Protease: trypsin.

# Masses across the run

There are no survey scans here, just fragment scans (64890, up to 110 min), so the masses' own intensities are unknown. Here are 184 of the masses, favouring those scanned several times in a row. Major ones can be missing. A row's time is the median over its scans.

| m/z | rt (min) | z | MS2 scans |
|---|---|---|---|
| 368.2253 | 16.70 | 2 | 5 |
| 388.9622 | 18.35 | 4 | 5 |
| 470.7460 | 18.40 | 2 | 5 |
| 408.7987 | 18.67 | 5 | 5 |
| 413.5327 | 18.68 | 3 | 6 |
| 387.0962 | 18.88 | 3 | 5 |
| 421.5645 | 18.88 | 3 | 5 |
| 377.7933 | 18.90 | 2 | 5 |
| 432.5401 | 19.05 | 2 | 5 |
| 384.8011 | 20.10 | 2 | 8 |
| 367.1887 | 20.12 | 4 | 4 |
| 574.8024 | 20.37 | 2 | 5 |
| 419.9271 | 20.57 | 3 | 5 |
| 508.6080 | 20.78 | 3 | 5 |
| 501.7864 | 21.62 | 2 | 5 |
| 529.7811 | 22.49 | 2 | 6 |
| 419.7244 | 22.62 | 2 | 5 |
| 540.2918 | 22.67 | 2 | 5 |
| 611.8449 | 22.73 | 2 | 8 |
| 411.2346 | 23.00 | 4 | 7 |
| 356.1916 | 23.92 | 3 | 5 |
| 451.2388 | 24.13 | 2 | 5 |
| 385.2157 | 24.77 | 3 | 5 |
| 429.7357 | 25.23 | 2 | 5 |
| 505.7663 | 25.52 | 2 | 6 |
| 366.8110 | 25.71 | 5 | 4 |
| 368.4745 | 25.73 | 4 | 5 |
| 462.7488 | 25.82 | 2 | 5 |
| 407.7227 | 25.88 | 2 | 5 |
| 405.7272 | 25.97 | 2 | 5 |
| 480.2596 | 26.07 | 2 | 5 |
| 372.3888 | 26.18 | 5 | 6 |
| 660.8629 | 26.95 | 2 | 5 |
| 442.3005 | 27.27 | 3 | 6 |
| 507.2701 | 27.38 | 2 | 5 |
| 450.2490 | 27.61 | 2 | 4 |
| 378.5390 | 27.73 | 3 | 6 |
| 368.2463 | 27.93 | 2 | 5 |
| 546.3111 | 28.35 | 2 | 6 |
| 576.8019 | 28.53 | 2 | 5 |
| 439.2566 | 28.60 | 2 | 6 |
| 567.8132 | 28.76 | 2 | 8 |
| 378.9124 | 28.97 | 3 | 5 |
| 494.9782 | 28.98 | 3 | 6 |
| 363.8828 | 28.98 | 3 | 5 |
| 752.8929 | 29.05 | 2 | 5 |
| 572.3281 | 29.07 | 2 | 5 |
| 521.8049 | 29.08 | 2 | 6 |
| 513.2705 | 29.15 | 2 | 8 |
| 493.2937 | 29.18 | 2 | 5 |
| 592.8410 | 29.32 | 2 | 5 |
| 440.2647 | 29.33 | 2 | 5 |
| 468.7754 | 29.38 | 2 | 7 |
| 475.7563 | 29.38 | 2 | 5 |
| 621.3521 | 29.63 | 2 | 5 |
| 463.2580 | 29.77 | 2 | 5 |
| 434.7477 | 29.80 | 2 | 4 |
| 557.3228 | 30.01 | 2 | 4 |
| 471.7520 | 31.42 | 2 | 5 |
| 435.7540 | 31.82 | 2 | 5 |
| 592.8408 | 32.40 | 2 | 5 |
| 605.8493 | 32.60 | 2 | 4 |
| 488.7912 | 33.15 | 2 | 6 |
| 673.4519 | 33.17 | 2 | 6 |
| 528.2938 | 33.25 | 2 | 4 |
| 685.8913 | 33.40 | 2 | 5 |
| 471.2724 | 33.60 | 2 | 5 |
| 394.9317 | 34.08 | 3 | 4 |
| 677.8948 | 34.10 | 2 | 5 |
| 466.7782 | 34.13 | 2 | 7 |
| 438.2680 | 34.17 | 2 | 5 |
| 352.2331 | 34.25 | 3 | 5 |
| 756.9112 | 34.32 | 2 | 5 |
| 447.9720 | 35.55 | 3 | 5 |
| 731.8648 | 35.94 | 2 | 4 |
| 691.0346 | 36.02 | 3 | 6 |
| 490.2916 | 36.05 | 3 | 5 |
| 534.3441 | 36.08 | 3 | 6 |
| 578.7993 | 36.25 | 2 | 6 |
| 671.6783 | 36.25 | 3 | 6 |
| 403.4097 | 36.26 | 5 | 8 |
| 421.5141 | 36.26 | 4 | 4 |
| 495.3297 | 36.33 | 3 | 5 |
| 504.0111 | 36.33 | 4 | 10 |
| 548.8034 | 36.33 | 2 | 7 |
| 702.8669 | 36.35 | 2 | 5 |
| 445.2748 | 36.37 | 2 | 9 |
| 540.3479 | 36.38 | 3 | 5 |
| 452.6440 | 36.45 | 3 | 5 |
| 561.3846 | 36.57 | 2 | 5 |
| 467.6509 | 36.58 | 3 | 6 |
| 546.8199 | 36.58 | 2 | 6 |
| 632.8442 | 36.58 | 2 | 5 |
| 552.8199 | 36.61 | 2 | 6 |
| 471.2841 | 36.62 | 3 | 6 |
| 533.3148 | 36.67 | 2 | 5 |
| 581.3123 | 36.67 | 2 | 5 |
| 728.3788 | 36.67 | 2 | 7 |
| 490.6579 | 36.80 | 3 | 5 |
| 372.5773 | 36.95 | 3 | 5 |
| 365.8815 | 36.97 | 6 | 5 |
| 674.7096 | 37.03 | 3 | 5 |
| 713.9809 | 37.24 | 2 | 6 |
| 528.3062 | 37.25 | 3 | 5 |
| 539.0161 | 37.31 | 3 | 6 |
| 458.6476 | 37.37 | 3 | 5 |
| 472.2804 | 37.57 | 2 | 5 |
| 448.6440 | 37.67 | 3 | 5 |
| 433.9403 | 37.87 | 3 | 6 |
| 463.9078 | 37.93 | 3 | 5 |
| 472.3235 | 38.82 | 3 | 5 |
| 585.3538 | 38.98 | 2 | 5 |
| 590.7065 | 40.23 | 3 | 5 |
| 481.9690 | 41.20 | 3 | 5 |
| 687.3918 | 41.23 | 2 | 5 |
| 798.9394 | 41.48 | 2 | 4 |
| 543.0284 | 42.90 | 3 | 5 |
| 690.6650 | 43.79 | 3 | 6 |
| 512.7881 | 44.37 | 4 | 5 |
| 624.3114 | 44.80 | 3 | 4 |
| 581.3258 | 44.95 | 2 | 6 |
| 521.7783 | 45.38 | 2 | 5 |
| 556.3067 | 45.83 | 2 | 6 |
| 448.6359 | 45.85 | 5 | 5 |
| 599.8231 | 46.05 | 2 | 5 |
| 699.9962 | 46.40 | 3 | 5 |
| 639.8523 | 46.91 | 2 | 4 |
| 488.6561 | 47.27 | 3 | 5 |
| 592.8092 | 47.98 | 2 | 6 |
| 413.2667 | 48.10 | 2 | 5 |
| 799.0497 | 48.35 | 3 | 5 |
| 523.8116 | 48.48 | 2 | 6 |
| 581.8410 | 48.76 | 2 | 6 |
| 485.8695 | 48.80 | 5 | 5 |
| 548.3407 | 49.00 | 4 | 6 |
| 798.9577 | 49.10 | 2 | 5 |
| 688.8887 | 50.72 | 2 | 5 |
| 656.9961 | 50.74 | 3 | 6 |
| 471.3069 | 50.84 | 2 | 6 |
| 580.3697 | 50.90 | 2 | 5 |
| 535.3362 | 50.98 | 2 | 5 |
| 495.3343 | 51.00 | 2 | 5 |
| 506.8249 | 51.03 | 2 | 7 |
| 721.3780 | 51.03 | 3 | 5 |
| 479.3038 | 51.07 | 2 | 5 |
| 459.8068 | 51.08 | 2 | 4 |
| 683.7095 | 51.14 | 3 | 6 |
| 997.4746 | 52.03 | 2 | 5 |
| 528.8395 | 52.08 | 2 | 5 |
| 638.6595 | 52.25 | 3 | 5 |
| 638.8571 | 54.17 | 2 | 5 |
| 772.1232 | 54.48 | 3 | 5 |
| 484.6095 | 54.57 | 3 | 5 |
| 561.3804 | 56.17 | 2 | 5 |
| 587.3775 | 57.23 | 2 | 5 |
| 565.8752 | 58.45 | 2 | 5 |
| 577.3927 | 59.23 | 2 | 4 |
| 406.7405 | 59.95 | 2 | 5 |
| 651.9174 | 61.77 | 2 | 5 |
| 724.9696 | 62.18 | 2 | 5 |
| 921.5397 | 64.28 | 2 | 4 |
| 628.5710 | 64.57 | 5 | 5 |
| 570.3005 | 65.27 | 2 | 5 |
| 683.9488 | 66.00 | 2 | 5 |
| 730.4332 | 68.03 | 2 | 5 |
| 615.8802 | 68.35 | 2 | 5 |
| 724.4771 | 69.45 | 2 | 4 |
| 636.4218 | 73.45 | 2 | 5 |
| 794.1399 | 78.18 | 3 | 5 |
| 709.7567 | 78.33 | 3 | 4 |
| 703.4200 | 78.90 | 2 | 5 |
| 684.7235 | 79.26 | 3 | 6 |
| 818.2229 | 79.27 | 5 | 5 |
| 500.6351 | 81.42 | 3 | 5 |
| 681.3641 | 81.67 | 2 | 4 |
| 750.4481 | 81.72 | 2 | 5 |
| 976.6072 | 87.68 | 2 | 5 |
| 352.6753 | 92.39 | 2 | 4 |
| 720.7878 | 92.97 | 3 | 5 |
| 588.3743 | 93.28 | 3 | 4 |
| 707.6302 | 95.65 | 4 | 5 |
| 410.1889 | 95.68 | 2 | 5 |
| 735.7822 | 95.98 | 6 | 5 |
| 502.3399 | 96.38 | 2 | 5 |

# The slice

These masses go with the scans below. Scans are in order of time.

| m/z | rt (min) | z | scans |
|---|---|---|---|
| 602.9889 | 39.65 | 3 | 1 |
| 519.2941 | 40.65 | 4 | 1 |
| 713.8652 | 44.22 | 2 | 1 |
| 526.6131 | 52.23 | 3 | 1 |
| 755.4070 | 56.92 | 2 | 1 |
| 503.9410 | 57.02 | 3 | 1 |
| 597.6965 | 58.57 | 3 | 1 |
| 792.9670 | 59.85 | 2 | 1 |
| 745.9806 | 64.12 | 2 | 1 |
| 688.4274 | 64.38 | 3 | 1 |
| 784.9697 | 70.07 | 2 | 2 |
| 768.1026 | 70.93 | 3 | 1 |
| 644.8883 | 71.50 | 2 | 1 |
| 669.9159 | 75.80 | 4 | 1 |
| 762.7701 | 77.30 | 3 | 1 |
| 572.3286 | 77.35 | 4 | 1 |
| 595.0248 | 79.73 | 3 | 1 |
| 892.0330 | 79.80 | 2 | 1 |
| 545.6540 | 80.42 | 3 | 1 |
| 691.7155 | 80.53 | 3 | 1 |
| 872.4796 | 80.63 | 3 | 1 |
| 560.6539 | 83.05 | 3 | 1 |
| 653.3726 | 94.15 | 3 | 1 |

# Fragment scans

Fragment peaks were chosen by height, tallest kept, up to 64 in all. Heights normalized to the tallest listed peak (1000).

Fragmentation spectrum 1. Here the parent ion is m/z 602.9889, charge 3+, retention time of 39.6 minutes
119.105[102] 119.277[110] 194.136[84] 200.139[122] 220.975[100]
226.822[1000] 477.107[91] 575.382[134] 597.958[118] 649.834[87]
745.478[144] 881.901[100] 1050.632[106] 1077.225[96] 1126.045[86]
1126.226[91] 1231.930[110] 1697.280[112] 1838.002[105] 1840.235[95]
Peaks accounted for: -
Putative peptide: no reliable match

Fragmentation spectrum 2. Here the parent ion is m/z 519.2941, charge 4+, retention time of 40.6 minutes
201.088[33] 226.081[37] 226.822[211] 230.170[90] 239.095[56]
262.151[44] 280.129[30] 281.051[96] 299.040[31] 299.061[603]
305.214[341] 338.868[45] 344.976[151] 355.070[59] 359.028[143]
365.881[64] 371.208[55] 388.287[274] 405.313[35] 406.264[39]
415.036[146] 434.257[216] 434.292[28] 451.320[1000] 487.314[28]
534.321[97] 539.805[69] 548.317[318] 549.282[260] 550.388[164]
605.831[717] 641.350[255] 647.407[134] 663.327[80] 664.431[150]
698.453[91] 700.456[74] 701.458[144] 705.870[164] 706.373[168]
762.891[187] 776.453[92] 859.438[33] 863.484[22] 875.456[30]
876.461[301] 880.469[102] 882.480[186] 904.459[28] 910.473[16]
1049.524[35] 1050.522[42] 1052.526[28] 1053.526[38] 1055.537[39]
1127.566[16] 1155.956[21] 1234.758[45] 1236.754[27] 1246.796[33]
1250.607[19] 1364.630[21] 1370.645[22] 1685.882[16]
Peaks accounted for:
m/z 451.320: y1
m/z 550.388: y2
m/z 664.431: y3
m/z 434.257: b1
m/z 549.282: b2
m/z 663.327: b3
m/z 548.317: b4++
m/z 605.831: b5++
m/z 641.350: b6++
m/z 705.870: b7++
m/z 762.891: b8++
m/z 434.292: y1-NH3
m/z 647.407: y3-NH3
m/z 776.453: y4-NH3
m/z 539.805: b4-NH3++
m/z 406.264: a1
m/z 201.088: internal AE
m/z 305.214: cleaved tag
m/z 706.373: b7++ M+1
Putative peptide: (tmtpro)-EDNK(tmtpro)DAENVK(tmtpro) (0.99)

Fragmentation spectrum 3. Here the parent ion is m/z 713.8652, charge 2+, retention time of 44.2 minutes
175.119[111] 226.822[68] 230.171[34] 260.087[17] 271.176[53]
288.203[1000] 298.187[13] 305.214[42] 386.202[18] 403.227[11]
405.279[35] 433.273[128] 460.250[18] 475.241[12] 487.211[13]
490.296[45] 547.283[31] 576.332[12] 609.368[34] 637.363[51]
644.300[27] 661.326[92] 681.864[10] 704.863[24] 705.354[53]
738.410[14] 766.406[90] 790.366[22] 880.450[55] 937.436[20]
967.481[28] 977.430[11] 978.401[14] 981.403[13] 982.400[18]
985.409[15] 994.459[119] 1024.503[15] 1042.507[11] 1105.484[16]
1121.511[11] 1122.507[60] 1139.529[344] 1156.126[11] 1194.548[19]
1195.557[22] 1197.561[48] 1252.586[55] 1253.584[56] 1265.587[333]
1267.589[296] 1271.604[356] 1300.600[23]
Peaks accounted for:
m/z 175.119: y1
m/z 288.203: y2
m/z 403.227: y3
m/z 460.250: y4
m/z 547.283: y5
m/z 661.326: y6
m/z 790.366: y7
m/z 937.436: y8
m/z 994.459: y9
m/z 433.273: b1
m/z 490.296: b2
m/z 637.363: b3
m/z 766.406: b4
m/z 880.450: b5
m/z 967.481: b6
m/z 1024.503: b7
m/z 1139.529: b8
m/z 271.176: y2-NH3
m/z 386.202: y3-NH3
m/z 644.300: y6-NH3
m/z 977.430: y9-NH3
m/z 1121.511: b8-H2O
m/z 1122.507: b8-NH3
m/z 405.279: a1
m/z 609.368: a3
m/z 738.410: a4
m/z 704.863: prec-H2O++
m/z 705.354: prec-NH3++
m/z 260.087: internal SGD
m/z 305.214: cleaved tag
Putative peptide: (tmtpro)-QGFENSGDLR (0.99)

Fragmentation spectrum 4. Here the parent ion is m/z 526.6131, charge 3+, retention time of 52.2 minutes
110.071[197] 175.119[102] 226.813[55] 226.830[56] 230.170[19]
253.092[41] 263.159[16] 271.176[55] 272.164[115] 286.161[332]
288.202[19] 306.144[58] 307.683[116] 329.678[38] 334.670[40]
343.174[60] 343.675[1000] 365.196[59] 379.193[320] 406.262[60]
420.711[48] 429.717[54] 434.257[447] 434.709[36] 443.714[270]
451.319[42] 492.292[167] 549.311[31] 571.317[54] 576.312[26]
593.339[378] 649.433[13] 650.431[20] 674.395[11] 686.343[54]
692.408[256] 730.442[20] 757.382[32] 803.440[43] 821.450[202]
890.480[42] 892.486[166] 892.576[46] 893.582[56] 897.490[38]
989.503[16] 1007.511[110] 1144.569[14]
Peaks accounted for:
m/z 175.119: y1
m/z 288.202: y2
m/z 492.292: y4
m/z 593.339: y5
m/z 692.408: y6
m/z 821.450: y7
m/z 892.486: y8
m/z 1007.511: y9
m/z 1144.569: y10
m/z 434.257: b1
m/z 571.317: b2
m/z 286.161: b2++
m/z 686.343: b3
m/z 343.675: b3++
m/z 757.382: b4
m/z 379.193: b4++
m/z 443.714: b5++
m/z 271.176: y2-NH3
m/z 576.312: y5-NH3
m/z 674.395: y6-H2O
m/z 803.440: y7-H2O
m/z 989.503: y9-H2O
m/z 334.670: b3-H2O++
m/z 434.709: b5-H2O++
m/z 406.262: a1
m/z 253.092: internal HN(deam)
m/z 306.144: internal TGF
m/z 110.071: imm H
Putative peptide: (tmtpro)-EHN(deam)AEVTGFIR (0.99)

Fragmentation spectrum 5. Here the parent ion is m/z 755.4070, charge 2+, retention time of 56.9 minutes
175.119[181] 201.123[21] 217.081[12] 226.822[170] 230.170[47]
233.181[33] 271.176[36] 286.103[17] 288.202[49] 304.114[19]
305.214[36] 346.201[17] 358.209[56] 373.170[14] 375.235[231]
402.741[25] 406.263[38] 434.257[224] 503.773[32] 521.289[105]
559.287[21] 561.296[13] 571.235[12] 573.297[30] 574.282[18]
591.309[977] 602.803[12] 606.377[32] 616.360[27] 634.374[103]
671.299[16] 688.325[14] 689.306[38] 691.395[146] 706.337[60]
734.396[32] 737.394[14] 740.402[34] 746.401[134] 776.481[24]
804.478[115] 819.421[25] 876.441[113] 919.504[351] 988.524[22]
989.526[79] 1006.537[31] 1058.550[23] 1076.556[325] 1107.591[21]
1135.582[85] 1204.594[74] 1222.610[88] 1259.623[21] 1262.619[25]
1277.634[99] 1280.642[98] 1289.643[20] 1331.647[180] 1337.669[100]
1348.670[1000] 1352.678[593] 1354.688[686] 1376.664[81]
Peaks accounted for:
m/z 175.119: y1
m/z 288.202: y2
m/z 375.235: y3
m/z 591.309: y5
m/z 706.337: y6
m/z 819.421: y7
m/z 876.441: y8
m/z 989.526: y9
m/z 1076.556: y10
m/z 434.257: b1
m/z 521.289: b2
m/z 634.374: b3
m/z 691.395: b4
m/z 804.478: b5
m/z 919.504: b6
m/z 1006.537: b7
m/z 1135.582: b8
m/z 1222.610: b9
m/z 271.176: y2-NH3
m/z 358.209: y3-NH3
m/z 573.297: y5-H2O
m/z 574.282: y5-NH3
m/z 688.325: y6-H2O
m/z 689.306: y6-NH3
m/z 1058.550: y10-H2O
m/z 616.360: b3-H2O
m/z 988.524: b7-H2O
m/z 1204.594: b9-H2O
m/z 406.263: a1
m/z 606.377: a3
m/z 776.481: a5
m/z 1107.591: a8
m/z 746.401: prec-H2O++
m/z 201.123: internal SL
m/z 217.081: internal SE
m/z 286.103: internal SES-H2O
m/z 304.114: internal SES
m/z 373.170: internal GLDS
m/z 305.214: cleaved tag
Putative peptide: (tmtpro)-ESLGLDSESIR (0.99)

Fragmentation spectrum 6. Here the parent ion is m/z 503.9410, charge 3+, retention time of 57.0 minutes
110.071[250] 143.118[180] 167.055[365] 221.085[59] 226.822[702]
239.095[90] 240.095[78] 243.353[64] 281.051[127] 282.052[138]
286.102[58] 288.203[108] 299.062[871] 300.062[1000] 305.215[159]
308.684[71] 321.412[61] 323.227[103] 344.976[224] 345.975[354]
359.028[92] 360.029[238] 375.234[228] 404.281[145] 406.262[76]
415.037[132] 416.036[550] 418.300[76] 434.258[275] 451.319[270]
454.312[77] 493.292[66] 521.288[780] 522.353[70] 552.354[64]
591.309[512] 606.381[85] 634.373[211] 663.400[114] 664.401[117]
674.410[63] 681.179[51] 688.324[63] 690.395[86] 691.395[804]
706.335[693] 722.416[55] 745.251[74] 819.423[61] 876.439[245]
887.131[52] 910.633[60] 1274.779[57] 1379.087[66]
Same neutral mass as scan 5, in a different charge state and at about the same time. Shared peaks include scan 5's b3, b4, y2, y3, y5, y6, y7 and y8.
Peaks accounted for:
m/z 288.203: y2
m/z 375.234: y3
m/z 591.309: y5
m/z 706.335: y6
m/z 819.423: y7
m/z 876.439: y8
m/z 434.258: b1
m/z 521.288: b2
m/z 634.373: b3
m/z 691.395: b4
m/z 688.324: y6-H2O
m/z 406.262: a1
m/z 493.292: a2
m/z 606.381: a3
m/z 663.400: a4
m/z 305.215: cleaved tag
Putative peptide: (tmtpro)-ESLGLDSESIR (0.99)

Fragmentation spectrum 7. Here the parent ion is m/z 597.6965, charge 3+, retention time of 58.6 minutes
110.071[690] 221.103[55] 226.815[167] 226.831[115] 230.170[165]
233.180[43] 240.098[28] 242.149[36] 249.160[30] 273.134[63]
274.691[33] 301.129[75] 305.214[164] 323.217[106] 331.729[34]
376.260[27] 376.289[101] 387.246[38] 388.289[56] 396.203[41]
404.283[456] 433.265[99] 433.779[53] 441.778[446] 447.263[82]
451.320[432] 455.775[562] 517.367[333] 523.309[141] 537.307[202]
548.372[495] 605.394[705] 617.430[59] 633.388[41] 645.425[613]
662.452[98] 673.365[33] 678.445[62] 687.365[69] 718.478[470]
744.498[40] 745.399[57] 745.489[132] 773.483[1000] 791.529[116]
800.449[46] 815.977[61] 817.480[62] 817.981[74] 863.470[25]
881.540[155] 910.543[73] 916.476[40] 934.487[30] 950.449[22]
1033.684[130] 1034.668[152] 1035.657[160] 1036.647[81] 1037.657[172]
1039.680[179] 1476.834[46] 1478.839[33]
Peaks accounted for:
m/z 451.320: y1
m/z 548.372: y2
m/z 274.691: y2++
m/z 605.394: y3
m/z 718.478: y4
m/z 881.540: y5
m/z 404.283: b1
m/z 517.367: b2
m/z 645.425: b3
m/z 773.483: b4
m/z 910.543: b5
m/z 455.775: b5++
m/z 537.307: b6++
m/z 447.263: b5-NH3++
m/z 376.289: a1
m/z 617.430: a3
m/z 745.489: a4
m/z 242.149: internal LQ
m/z 273.134: internal HY-CO
m/z 301.129: internal HY
m/z 110.071: imm H
m/z 305.214: cleaved tag
Putative peptide: (tmtpro)-VLQQHYLGPK(tmtpro) (0.99)

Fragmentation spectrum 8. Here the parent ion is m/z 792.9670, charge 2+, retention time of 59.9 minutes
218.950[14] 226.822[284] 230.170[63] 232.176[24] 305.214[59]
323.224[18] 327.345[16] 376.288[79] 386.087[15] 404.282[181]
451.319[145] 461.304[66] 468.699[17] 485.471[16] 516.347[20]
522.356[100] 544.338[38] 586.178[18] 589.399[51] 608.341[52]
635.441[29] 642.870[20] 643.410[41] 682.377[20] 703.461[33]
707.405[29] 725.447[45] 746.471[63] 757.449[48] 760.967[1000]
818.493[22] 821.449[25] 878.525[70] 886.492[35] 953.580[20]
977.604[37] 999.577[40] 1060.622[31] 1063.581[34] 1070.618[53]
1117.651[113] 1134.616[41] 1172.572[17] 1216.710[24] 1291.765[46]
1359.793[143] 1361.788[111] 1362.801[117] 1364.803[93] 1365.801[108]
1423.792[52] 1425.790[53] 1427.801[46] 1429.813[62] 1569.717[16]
Peaks accounted for:
m/z 451.319: y1
m/z 522.356: y2
m/z 635.441: y3
m/z 878.525: y5
m/z 977.604: y6
m/z 404.282: b1
m/z 461.304: b2
m/z 608.341: b3
m/z 707.405: b4
m/z 821.449: b5
m/z 1063.581: b7
m/z 1134.616: b8
m/z 746.471: y4-H2O
m/z 1117.651: y8-CH4SO
m/z 544.338: b3-CH4SO
m/z 643.410: b4-CH4SO
m/z 757.449: b5-CH4SO
m/z 886.492: b6-CH4SO
m/z 999.577: b7-CH4SO
m/z 1070.618: b8-CH4SO
m/z 376.288: a1
m/z 760.967: prec-CH4SO++
m/z 305.214: cleaved tag
Putative peptide: (tmtpro)-VGM(ox)VNT(fo)LAK(tmtpro) (0.90)

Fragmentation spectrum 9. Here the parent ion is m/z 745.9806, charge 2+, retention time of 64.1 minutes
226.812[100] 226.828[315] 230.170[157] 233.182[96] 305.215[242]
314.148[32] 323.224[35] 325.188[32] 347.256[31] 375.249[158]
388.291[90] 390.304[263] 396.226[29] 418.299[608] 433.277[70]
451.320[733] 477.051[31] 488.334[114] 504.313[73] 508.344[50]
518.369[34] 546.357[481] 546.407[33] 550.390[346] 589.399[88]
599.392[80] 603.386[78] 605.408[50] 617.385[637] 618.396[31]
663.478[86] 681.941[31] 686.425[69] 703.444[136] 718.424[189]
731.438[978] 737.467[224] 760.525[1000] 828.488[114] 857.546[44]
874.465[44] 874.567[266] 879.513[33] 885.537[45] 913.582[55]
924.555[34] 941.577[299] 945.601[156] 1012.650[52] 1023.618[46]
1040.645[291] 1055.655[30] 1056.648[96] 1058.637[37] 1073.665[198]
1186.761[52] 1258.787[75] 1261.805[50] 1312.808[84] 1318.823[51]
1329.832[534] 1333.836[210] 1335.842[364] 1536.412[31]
Peaks accounted for:
m/z 451.320: y1
m/z 550.390: y2
m/z 663.478: y3
m/z 760.525: y4
m/z 874.567: y5
m/z 945.601: y6
m/z 1073.665: y7
m/z 418.299: b1
m/z 546.357: b2
m/z 731.438: b4
m/z 828.488: b5
m/z 941.577: b6
m/z 1040.645: b7
m/z 857.546: y5-NH3
m/z 1056.648: y7-NH3
m/z 599.392: b3-H2O
m/z 924.555: b6-NH3
m/z 1023.618: b7-NH3
m/z 390.304: a1
m/z 518.369: a2
m/z 589.399: a3
m/z 703.444: a4
m/z 913.582: a6
m/z 1012.650: a7
m/z 737.467: prec-NH3++
m/z 314.148: internal QAN
m/z 325.188: internal NPL
m/z 396.226: internal ANPL
m/z 305.215: cleaved tag
Putative peptide: (tmtpro)-IQANPLVK(tmtpro) (0.99)

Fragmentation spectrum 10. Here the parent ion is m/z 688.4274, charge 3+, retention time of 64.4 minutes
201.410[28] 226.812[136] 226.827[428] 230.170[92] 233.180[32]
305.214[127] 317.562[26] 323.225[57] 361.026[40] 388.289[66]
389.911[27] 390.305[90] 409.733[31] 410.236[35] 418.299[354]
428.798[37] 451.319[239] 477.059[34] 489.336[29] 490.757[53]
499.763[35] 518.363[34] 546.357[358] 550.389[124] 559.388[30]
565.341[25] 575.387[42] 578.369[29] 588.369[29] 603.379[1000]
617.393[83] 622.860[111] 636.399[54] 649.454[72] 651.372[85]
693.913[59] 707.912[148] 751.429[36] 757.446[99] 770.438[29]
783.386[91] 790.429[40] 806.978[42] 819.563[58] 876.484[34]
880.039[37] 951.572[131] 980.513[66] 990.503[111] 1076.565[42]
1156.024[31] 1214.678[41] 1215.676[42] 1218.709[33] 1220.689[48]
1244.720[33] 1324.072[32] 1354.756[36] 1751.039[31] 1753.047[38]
Peaks accounted for:
m/z 451.319: y1
m/z 550.389: y2
m/z 649.454: y3
m/z 819.563: y5
m/z 565.341: b5++
m/z 1244.720: b6
m/z 622.860: b6++
m/z 651.372: b7++
m/z 707.912: b8++
m/z 757.446: b9++
m/z 806.978: b10++
m/z 305.214: cleaved tag
Putative peptide: (tmtpro)-K(tmtpro)FSGTDGLVVK(tmtpro) (0.99)

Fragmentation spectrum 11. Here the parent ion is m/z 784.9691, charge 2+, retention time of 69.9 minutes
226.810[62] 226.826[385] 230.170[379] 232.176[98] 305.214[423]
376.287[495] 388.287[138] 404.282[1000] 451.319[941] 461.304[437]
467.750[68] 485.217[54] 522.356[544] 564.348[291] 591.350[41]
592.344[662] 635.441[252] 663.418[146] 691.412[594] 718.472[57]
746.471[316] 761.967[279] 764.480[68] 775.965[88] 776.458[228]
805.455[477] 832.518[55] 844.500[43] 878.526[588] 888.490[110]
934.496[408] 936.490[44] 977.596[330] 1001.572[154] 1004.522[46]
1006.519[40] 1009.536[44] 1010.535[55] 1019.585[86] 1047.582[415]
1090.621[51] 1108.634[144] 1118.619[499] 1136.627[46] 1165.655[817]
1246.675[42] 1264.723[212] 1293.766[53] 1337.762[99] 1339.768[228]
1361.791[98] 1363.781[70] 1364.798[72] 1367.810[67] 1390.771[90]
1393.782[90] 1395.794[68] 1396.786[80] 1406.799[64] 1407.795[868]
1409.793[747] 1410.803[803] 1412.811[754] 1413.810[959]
Against scan 8, this peptide measures about 16.00 Da lighter. The peaks in common include scan 8's b1, b2, y1, y2, y3, y5 and y6. Moved by the same mass: scan 8's b3 to 592.344, b4 to 691.412, b5 to 805.455, b7 to 1047.582, b8 to 1118.619.
Peaks accounted for:
m/z 451.319: y1
m/z 522.356: y2
m/z 635.441: y3
m/z 764.480: y4
m/z 878.526: y5
m/z 977.596: y6
m/z 1108.634: y7
m/z 1165.655: y8
m/z 404.282: b1
m/z 461.304: b2
m/z 592.344: b3
m/z 691.412: b4
m/z 805.455: b5
m/z 934.496: b6
m/z 1047.582: b7
m/z 1118.619: b8
m/z 746.471: y4-H2O
m/z 1090.621: y7-H2O
m/z 376.287: a1
m/z 564.348: a3
m/z 663.418: a4
m/z 1019.585: a7
m/z 775.965: prec-H2O++
m/z 776.458: prec-NH3++
m/z 305.214: cleaved tag
Putative peptide: (tmtpro)-VGMVNT(fo)LAK(tmtpro) (0.90)

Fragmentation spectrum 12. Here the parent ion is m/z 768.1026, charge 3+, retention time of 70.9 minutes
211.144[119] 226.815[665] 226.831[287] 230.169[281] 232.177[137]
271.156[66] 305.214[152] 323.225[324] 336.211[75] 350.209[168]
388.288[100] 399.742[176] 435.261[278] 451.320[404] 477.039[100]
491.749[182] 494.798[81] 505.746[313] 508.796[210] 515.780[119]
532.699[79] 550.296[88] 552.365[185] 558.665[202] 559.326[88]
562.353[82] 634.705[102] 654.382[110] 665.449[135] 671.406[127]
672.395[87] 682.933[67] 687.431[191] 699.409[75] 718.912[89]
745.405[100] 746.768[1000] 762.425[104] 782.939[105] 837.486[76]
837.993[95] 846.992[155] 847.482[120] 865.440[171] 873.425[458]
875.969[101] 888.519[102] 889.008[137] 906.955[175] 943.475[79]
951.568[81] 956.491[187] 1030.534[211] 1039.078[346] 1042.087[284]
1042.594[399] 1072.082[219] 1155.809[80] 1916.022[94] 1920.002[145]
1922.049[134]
Peaks accounted for:
m/z 451.320: y1
m/z 552.365: y2
m/z 665.449: y3
m/z 687.431: y6++
m/z 846.992: y9++
m/z 875.969: b10++
m/z 837.993: y9-H2O++
m/z 888.519: y10-H2O++
m/z 889.008: y10-NH3++
m/z 865.440: b6-CH4SO
m/z 746.768: prec-CH4SO+++
m/z 762.425: prec-NH3+++
m/z 305.214: cleaved tag
Putative peptide: (tmtpro)-GM(ox)TGFDFK(tmtpro)EITK(tmtpro) (0.90)

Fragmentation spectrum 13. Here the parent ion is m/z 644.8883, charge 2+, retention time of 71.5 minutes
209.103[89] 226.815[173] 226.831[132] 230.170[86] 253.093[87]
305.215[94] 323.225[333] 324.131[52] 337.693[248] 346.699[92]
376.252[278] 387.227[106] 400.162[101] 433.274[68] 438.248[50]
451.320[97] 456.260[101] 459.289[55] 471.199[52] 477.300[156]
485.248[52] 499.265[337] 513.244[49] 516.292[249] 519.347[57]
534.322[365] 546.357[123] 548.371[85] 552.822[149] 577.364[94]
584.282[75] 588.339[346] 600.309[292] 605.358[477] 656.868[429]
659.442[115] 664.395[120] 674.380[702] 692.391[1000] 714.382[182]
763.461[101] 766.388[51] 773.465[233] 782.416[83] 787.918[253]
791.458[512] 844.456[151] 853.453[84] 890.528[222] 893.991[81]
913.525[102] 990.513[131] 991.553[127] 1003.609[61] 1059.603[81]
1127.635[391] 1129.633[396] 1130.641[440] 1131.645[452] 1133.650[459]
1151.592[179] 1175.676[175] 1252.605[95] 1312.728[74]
Peaks accounted for:
m/z 516.292: y4
m/z 913.525: y8
m/z 376.252: b1
m/z 433.274: b2
m/z 546.357: b3
m/z 659.442: b4
m/z 499.265: y4-NH3
m/z 305.215: cleaved tag
Putative peptide: (tmtpro)-AGLLNPPFR (0.90)

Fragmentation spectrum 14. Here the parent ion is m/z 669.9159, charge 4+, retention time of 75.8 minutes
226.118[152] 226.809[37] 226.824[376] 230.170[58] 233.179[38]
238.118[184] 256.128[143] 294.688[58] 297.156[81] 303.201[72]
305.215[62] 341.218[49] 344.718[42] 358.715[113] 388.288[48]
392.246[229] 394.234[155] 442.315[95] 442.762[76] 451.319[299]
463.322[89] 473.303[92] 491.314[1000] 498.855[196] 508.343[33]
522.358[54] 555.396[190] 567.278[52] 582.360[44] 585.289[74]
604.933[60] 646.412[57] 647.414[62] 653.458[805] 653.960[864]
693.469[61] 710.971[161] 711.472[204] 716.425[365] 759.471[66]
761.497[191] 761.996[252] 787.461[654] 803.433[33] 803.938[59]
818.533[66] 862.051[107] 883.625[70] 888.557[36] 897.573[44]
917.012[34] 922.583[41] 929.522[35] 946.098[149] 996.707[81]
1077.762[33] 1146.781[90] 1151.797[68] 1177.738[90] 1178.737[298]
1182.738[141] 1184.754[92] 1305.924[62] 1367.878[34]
Peaks accounted for:
m/z 451.319: y1
m/z 883.625: y2
m/z 442.315: y2++
m/z 996.707: y3
m/z 498.855: y3++
m/z 555.396: y4++
m/z 604.933: y5++
m/z 653.458: y6++
m/z 710.971: y7++
m/z 761.497: y8++
m/z 392.246: b1
m/z 491.314: b2
m/z 716.425: b4
m/z 787.461: b5
m/z 888.557: y11-NH3++
m/z 473.303: b2-H2O
m/z 463.322: a2
m/z 759.471: a5
m/z 226.118: internal PQ
m/z 238.118: internal PAS-H2O
m/z 256.128: internal PAS
m/z 297.156: internal PQA
m/z 585.289: internal PASLTD
m/z 305.215: cleaved tag
m/z 653.960: y6++ M+1
m/z 711.472: y7++ M+1
m/z 761.996: y8++ M+1
Putative peptide: (tmtpro)-SVPQAPASLTDPVILK(tmtpro)K(tmtpro) (0.99)

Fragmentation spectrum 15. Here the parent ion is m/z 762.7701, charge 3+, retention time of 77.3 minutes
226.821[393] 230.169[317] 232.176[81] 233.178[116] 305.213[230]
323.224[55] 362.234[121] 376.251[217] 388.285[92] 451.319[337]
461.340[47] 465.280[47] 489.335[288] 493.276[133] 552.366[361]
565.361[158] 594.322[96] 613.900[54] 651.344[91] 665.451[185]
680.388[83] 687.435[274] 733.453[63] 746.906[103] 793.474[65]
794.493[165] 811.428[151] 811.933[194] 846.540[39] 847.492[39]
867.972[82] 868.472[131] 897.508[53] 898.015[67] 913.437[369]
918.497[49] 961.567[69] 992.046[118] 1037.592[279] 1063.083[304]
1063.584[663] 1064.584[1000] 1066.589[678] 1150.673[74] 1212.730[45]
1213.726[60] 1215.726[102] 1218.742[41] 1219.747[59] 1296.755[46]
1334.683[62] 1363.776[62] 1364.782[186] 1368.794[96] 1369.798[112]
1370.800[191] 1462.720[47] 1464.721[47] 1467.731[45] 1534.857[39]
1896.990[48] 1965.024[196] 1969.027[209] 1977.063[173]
Relative to scan 12, this peptide measures about 16.00 Da lighter. Shared peaks include that scan's y1, y2, y3 and y6++. Moved by the same mass, divided by the ion's charge: scan 12's b10++ to 867.972.
Peaks accounted for:
m/z 451.319: y1
m/z 552.366: y2
m/z 665.451: y3
m/z 794.493: y4
m/z 613.900: y5++
m/z 687.435: y6++
m/z 897.508: y10++
m/z 362.234: b1
m/z 493.276: b2
m/z 594.322: b3
m/z 651.344: b4
m/z 913.437: b6
m/z 746.906: b8++
m/z 811.428: b9++
m/z 867.972: b10++
m/z 918.497: b11++
m/z 465.280: a2
m/z 305.213: cleaved tag
m/z 811.933: b9++ M+1
m/z 868.472: b10++ M+1
m/z 898.015: y10++ M+1
Putative peptide: (tmtpro)-GMTGFDFK(tmtpro)EITK(tmtpro) (0.99)
Further peaks fit a co-eluting peptide: (tmtpro)-ALPFIDNK(tmtpro) (2+), giving b2 489.335, y2 565.361, y3 680.388, b4 733.453, y4 793.474, b5 846.540, b6 961.567, y6 1037.592, y7 1150.673

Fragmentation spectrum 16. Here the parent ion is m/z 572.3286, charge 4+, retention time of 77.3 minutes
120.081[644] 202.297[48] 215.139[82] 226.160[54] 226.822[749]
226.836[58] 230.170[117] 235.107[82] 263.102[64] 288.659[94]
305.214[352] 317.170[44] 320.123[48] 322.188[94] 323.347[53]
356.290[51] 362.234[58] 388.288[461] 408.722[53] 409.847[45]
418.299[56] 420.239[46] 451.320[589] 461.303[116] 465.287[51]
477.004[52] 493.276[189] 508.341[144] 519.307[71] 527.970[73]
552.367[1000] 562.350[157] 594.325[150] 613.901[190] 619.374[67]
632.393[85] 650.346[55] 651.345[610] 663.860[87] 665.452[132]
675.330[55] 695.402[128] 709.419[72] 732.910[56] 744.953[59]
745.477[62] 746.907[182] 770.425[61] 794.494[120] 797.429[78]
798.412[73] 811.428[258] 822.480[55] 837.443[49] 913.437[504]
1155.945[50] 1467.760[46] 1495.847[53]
Same neutral mass as scan 15, at another charge and at about the same time. Shared peaks include that scan's b6, b8++, b9++, y1, y2, y3, y4 and y5++.
Peaks accounted for:
m/z 451.320: y1
m/z 552.367: y2
m/z 665.452: y3
m/z 794.494: y4
m/z 613.901: y5++
m/z 744.953: y7++
m/z 362.234: b1
m/z 493.276: b2
m/z 594.325: b3
m/z 651.345: b4
m/z 798.412: b5
m/z 913.437: b6
m/z 746.907: b8++
m/z 811.428: b9++
m/z 215.139: internal IT
m/z 235.107: internal FD-CO
m/z 263.102: internal FD
m/z 320.123: internal GFD
m/z 562.350: internal K(tmtpro)E
m/z 695.402: internal DFK(tmtpro)
m/z 709.419: internal FK(tmtpro)E
m/z 120.081: imm F
m/z 305.214: cleaved tag
Putative peptide: (tmtpro)-GMTGFDFK(tmtpro)EITK(tmtpro) (0.99)

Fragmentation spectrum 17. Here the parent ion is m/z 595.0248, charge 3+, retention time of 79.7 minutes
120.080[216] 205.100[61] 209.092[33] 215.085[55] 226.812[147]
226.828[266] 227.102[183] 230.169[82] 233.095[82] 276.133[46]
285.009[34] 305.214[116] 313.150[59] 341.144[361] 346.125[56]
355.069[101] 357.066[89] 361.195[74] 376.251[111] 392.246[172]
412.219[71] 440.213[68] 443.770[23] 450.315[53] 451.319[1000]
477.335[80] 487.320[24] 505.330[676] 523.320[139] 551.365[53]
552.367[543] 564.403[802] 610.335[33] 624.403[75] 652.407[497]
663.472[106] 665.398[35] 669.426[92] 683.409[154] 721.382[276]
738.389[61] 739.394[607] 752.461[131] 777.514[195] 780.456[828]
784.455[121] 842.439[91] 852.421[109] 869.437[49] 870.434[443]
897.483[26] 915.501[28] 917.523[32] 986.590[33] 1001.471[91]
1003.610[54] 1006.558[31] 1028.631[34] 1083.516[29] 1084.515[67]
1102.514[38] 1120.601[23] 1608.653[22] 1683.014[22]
Peaks accounted for:
m/z 451.319: y1
m/z 564.403: y2
m/z 663.472: y3
m/z 777.514: y4
m/z 1003.610: y6
m/z 392.246: b1
m/z 505.330: b2
m/z 780.456: b4
m/z 1006.558: b6
m/z 1120.601: b7
m/z 986.590: y6-NH3
m/z 487.320: b2-H2O
m/z 477.335: a2
m/z 624.403: a3
m/z 752.461: a4
m/z 209.092: internal PE-H2O
m/z 227.102: internal PE
m/z 276.133: internal FQ
m/z 341.144: internal PEN
m/z 440.213: internal PENV
m/z 120.080: imm F
m/z 305.214: cleaved tag
Putative peptide: (tmtpro)-SLFQPENVLK(tmtpro) (0.99)
Further peaks fit a co-eluting peptide: (tmtpro)-AFESMMTMTK(tmtpro) (3+), giving b2 523.320, y2 552.367, y3 683.409, b4 739.394, y4 784.455, b5 870.434, y5 915.501, b6 1001.471, b7 1102.514

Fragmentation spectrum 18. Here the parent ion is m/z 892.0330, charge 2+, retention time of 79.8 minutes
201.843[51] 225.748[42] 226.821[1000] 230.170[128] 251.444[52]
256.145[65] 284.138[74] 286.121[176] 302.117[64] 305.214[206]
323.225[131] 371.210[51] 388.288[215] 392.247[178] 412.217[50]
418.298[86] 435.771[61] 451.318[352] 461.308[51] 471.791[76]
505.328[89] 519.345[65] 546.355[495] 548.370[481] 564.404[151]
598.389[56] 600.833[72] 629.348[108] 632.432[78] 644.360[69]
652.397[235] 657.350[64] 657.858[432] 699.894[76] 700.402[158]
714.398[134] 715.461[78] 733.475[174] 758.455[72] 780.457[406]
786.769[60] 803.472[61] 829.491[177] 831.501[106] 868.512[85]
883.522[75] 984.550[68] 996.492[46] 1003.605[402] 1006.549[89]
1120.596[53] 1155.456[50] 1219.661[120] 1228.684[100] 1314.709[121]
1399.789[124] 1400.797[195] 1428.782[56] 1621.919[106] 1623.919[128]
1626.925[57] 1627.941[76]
The same neutral mass as scan 17, in a different charge state and at about the same time. Shared peaks include scan 17's b1, b2, b4, b6, b7, y1, y2 and y6.
Peaks accounted for:
m/z 451.318: y1
m/z 564.404: y2
m/z 1003.605: y6
m/z 392.247: b1
m/z 505.328: b2
m/z 652.397: b3
m/z 780.457: b4
m/z 1006.549: b6
m/z 1120.596: b7
m/z 1219.661: b8
m/z 883.522: prec-NH3++
m/z 305.214: cleaved tag
Putative peptide: (tmtpro)-SLFQPENVLK(tmtpro) (0.99)

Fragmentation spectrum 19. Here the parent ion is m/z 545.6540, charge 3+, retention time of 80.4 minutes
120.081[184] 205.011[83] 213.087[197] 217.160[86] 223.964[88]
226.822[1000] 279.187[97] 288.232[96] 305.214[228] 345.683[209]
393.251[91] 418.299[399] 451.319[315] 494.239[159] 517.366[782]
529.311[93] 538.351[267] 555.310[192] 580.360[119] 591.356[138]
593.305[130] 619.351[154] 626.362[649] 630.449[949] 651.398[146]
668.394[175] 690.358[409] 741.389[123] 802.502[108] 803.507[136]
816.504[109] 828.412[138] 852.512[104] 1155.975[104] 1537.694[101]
Peaks accounted for:
m/z 494.239: y4
m/z 593.305: y5
m/z 690.358: y6
m/z 345.683: y6++
m/z 418.299: b1
m/z 517.366: b2
m/z 630.449: b3
m/z 529.311: y5-CH4SO
m/z 626.362: y6-CH4SO
m/z 741.389: y7-CH4SO
m/z 305.214: cleaved tag
Putative peptide: (tmtpro)-LVLLSDPVTM(ox)AR (0.99)

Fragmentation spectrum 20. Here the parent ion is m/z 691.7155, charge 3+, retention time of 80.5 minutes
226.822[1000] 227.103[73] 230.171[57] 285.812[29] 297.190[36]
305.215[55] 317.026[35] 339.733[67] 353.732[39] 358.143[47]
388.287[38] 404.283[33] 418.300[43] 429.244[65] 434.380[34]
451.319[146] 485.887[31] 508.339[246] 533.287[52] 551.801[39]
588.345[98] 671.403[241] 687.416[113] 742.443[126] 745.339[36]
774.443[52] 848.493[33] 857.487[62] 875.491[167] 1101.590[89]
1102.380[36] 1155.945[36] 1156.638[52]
Peaks accounted for:
m/z 451.319: y1
m/z 508.339: y2
m/z 671.403: y3
m/z 742.443: y4
m/z 588.345: b2
m/z 687.416: b3
m/z 774.443: b4
m/z 875.491: b5
m/z 1101.590: b7
m/z 857.487: b5-H2O
m/z 227.103: internal PE
m/z 358.143: internal PEM
m/z 305.215: cleaved tag
Putative peptide: (tmtpro)-PWVSTPEMVAYGK(tmtpro) (0.99)

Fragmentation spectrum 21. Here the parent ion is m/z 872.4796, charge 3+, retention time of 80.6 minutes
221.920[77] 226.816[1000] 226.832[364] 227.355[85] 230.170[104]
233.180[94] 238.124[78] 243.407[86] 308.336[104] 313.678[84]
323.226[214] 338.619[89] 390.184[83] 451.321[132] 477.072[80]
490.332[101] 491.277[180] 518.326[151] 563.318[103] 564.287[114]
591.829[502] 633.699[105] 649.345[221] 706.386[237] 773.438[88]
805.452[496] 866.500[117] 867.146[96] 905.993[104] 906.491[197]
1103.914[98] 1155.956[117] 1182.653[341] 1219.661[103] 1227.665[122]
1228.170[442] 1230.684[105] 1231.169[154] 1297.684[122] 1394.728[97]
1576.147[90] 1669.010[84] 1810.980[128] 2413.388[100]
Peaks accounted for:
m/z 564.287: y5
m/z 563.318: y7++
m/z 1182.653: y8
m/z 591.829: y8++
m/z 1297.684: y9
m/z 649.345: y9++
m/z 1810.980: y14
m/z 905.993: y14++
m/z 518.326: b2
m/z 706.386: b4
m/z 805.452: b5
m/z 1219.661: b9
m/z 490.332: a2
m/z 906.491: y14++ M+1
Putative peptide: (tmtpro)-NVMGVPAVFVN(deam)GK(tmtpro)EFGQGR (0.80); else another sequence or form (0.20)

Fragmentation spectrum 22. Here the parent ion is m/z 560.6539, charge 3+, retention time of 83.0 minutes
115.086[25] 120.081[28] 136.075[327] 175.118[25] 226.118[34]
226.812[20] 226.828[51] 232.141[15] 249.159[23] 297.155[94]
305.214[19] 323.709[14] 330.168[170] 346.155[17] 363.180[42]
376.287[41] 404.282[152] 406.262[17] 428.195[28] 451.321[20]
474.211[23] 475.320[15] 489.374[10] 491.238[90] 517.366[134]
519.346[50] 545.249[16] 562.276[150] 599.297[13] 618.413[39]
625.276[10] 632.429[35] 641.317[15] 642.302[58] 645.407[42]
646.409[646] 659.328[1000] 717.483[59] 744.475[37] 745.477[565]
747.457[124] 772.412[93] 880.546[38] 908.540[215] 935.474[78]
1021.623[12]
Peaks accounted for:
m/z 175.118: y1
m/z 232.141: y2
m/z 363.180: y3
m/z 491.238: y4
m/z 562.276: y5
m/z 659.328: y6
m/z 330.168: y6++
m/z 772.412: y7
m/z 935.474: y8
m/z 404.282: b1
m/z 517.366: b2
m/z 646.409: b3
m/z 745.477: b4
m/z 908.540: b5
m/z 1021.623: b6
m/z 346.155: y3-NH3
m/z 474.211: y4-NH3
m/z 545.249: y5-NH3
m/z 642.302: y6-NH3
m/z 376.287: a1
m/z 489.374: a2
m/z 618.413: a3
m/z 717.483: a4
m/z 880.546: a5
m/z 297.155: internal PAQ
m/z 428.195: internal PAQM
m/z 136.075: imm Y
m/z 305.214: cleaved tag
Putative peptide: (tmtpro)-VLEVYLPAQMGR (0.99)

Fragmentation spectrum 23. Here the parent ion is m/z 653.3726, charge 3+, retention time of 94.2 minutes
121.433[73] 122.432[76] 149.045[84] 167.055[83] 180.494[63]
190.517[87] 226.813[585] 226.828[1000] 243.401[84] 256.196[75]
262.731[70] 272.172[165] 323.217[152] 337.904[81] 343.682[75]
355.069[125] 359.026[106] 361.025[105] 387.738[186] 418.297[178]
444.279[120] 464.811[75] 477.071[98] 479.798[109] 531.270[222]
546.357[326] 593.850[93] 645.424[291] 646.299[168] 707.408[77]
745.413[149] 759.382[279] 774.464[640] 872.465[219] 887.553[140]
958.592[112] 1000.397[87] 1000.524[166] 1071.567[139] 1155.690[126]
Peaks accounted for:
m/z 272.172: y2
m/z 531.270: y4
m/z 646.299: y5
m/z 759.382: y6
m/z 872.465: y7
m/z 1000.524: y8
m/z 1071.567: y9
m/z 418.297: b1
m/z 546.357: b2
m/z 645.424: b3
m/z 774.464: b4
m/z 887.553: b5
m/z 958.592: b6
Putative peptide: (tmtpro)-LQVELAQLLDQMPR (0.99)

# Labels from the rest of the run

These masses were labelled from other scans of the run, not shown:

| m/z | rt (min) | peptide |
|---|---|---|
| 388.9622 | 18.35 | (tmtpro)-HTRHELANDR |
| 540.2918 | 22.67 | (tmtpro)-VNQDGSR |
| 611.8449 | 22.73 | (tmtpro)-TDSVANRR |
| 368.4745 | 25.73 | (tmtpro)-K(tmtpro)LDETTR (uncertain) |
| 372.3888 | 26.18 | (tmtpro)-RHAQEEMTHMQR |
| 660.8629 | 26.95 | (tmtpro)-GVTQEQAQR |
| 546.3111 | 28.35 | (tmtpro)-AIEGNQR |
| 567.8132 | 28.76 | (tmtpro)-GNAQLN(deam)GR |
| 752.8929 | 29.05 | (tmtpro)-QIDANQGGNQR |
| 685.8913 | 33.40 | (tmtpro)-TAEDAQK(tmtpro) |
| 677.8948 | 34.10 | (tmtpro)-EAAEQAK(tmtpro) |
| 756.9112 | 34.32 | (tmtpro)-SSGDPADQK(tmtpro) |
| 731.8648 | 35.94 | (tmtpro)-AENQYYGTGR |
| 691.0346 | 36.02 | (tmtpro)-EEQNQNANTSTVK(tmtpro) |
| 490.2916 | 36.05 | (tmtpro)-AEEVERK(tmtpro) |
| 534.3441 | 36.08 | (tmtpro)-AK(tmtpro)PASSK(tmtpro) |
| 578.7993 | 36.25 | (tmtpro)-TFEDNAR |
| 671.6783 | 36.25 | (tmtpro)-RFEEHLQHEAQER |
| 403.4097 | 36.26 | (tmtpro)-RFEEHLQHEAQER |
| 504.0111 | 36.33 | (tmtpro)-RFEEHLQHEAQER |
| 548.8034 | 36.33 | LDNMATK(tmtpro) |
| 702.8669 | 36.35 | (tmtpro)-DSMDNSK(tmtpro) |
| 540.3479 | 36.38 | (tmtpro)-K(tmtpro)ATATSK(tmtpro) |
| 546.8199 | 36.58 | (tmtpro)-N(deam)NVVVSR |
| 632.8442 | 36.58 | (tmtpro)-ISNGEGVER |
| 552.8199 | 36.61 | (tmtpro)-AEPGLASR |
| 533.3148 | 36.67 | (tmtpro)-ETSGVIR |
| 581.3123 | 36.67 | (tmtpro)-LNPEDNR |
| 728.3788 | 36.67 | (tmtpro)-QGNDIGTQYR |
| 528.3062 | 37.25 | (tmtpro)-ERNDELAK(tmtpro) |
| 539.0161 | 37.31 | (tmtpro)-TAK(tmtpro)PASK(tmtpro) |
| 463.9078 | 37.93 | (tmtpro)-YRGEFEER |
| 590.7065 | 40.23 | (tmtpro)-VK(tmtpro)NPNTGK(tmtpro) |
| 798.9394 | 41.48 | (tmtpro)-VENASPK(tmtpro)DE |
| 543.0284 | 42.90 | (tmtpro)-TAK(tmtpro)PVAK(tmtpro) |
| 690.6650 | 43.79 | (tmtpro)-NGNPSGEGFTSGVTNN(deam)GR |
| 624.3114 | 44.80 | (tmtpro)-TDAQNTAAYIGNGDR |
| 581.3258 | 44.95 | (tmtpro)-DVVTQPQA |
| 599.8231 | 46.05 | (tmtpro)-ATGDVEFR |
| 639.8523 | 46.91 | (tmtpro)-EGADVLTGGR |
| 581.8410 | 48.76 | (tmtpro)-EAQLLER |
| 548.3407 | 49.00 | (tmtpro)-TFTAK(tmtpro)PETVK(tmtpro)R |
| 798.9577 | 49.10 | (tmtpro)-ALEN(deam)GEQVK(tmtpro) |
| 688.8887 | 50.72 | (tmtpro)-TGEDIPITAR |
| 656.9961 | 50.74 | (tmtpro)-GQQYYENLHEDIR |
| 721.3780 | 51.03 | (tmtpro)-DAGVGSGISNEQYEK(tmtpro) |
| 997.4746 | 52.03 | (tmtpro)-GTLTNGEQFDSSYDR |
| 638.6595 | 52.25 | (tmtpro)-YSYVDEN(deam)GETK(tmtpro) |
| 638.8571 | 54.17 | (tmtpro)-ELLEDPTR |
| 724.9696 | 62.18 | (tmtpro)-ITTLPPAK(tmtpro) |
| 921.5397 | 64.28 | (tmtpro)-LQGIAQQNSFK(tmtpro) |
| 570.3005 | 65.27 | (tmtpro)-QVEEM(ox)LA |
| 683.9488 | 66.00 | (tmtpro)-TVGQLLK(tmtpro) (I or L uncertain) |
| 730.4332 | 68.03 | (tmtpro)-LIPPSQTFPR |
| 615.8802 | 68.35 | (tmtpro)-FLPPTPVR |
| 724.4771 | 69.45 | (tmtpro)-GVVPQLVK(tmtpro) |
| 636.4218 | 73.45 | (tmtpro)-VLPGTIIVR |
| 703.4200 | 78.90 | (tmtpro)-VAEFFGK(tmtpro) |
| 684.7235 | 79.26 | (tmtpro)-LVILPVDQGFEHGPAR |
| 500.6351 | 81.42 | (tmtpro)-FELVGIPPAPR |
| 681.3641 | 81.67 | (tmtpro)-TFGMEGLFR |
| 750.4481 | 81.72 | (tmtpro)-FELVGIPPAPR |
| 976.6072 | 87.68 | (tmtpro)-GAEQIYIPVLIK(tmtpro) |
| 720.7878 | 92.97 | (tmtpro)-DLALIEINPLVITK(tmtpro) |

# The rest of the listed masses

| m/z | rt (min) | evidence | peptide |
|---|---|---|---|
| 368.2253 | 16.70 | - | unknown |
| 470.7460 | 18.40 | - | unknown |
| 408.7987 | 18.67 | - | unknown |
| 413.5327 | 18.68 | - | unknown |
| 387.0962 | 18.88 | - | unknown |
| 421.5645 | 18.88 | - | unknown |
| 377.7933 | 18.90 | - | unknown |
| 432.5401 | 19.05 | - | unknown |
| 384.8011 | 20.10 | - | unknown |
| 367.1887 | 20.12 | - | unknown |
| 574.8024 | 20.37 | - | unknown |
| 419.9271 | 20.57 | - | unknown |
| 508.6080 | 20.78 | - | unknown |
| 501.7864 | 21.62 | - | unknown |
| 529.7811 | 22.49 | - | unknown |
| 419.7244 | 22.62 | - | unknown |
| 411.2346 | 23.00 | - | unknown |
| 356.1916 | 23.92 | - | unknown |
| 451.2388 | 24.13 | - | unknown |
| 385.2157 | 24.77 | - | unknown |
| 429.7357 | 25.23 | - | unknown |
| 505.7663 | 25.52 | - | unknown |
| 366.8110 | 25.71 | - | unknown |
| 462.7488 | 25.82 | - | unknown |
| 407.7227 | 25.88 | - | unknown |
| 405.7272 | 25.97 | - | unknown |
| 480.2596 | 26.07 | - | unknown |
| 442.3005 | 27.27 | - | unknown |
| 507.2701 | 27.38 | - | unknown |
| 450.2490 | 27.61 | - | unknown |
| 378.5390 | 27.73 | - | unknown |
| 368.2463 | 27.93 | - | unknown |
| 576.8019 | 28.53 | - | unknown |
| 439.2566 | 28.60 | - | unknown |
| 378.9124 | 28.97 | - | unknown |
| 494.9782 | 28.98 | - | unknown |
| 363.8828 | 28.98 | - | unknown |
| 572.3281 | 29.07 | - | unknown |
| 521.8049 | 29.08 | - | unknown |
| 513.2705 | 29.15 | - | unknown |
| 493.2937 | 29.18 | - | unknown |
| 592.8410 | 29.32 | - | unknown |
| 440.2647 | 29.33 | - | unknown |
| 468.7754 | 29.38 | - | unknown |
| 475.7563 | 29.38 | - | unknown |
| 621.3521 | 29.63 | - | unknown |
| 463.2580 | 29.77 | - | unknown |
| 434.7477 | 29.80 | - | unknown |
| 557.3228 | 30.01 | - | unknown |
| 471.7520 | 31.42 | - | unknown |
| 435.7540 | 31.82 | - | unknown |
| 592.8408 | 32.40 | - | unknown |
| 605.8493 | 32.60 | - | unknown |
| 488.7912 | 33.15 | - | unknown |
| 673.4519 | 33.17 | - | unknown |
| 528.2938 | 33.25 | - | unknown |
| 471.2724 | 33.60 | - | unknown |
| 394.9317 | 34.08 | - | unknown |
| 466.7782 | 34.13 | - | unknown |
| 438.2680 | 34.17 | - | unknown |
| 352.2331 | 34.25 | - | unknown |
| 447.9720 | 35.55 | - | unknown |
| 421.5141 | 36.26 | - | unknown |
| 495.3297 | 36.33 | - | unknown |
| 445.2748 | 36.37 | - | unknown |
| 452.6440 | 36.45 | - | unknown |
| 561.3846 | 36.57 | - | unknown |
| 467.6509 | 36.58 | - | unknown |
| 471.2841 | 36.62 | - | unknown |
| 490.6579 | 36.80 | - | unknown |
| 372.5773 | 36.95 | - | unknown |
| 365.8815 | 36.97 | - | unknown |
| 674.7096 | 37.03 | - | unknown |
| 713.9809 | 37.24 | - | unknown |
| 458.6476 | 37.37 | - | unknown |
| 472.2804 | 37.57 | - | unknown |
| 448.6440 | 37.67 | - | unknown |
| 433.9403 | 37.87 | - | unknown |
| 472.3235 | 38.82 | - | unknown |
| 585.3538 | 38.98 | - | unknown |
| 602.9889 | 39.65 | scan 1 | unknown |
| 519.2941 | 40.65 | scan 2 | (tmtpro)-EDNK(tmtpro)DAENVK(tmtpro) |
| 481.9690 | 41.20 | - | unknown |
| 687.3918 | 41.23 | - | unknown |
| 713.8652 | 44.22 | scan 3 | (tmtpro)-QGFENSGDLR |
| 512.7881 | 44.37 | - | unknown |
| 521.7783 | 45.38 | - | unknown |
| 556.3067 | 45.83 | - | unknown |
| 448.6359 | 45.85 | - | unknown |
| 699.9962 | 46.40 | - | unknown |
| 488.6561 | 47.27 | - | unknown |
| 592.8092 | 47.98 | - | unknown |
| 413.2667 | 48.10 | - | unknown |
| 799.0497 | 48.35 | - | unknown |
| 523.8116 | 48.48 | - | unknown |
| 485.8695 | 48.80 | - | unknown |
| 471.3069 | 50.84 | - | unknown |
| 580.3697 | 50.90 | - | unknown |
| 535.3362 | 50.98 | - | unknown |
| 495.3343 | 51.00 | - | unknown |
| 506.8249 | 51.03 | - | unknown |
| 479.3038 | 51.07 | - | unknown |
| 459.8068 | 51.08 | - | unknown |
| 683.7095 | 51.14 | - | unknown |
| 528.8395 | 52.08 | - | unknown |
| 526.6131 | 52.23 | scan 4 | (tmtpro)-EHN(deam)AEVTGFIR |
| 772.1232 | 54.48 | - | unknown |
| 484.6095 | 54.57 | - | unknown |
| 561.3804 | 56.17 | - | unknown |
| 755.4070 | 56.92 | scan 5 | (tmtpro)-ESLGLDSESIR |
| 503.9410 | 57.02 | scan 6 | (tmtpro)-ESLGLDSESIR |
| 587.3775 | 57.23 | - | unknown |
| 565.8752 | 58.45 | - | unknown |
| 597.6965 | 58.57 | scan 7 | (tmtpro)-VLQQHYLGPK(tmtpro) |
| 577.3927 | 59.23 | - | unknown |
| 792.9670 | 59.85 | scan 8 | (tmtpro)-VGM(ox)VNT(fo)LAK(tmtpro) |
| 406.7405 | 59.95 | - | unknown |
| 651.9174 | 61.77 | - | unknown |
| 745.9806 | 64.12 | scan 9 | (tmtpro)-IQANPLVK(tmtpro) |
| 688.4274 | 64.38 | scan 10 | (tmtpro)-K(tmtpro)FSGTDGLVVK(tmtpro) |
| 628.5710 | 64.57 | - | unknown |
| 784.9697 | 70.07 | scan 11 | (tmtpro)-VGMVNT(fo)LAK(tmtpro) |
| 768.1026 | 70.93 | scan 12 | (tmtpro)-GM(ox)TGFDFK(tmtpro)EITK(tmtpro) |
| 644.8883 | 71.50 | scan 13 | (tmtpro)-AGLLNPPFR |
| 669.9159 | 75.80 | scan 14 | (tmtpro)-SVPQAPASLTDPVILK(tmtpro)K(tmtpro) |
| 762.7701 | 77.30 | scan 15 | (tmtpro)-GMTGFDFK(tmtpro)EITK(tmtpro) |
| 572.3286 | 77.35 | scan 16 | (tmtpro)-GMTGFDFK(tmtpro)EITK(tmtpro) |
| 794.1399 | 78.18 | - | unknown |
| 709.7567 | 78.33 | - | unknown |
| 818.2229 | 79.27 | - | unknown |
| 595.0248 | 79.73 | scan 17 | (tmtpro)-SLFQPENVLK(tmtpro) |
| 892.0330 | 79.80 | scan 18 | (tmtpro)-SLFQPENVLK(tmtpro) |
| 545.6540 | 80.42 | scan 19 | (tmtpro)-LVLLSDPVTM(ox)AR |
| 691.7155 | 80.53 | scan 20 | (tmtpro)-PWVSTPEMVAYGK(tmtpro) |
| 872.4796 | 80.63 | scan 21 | (tmtpro)-NVMGVPAVFVN(deam)GK(tmtpro)EFGQGR (uncertain) |
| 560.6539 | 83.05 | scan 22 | (tmtpro)-VLEVYLPAQMGR |
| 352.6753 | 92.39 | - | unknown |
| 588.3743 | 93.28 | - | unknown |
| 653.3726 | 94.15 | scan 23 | (tmtpro)-LQVELAQLLDQMPR |
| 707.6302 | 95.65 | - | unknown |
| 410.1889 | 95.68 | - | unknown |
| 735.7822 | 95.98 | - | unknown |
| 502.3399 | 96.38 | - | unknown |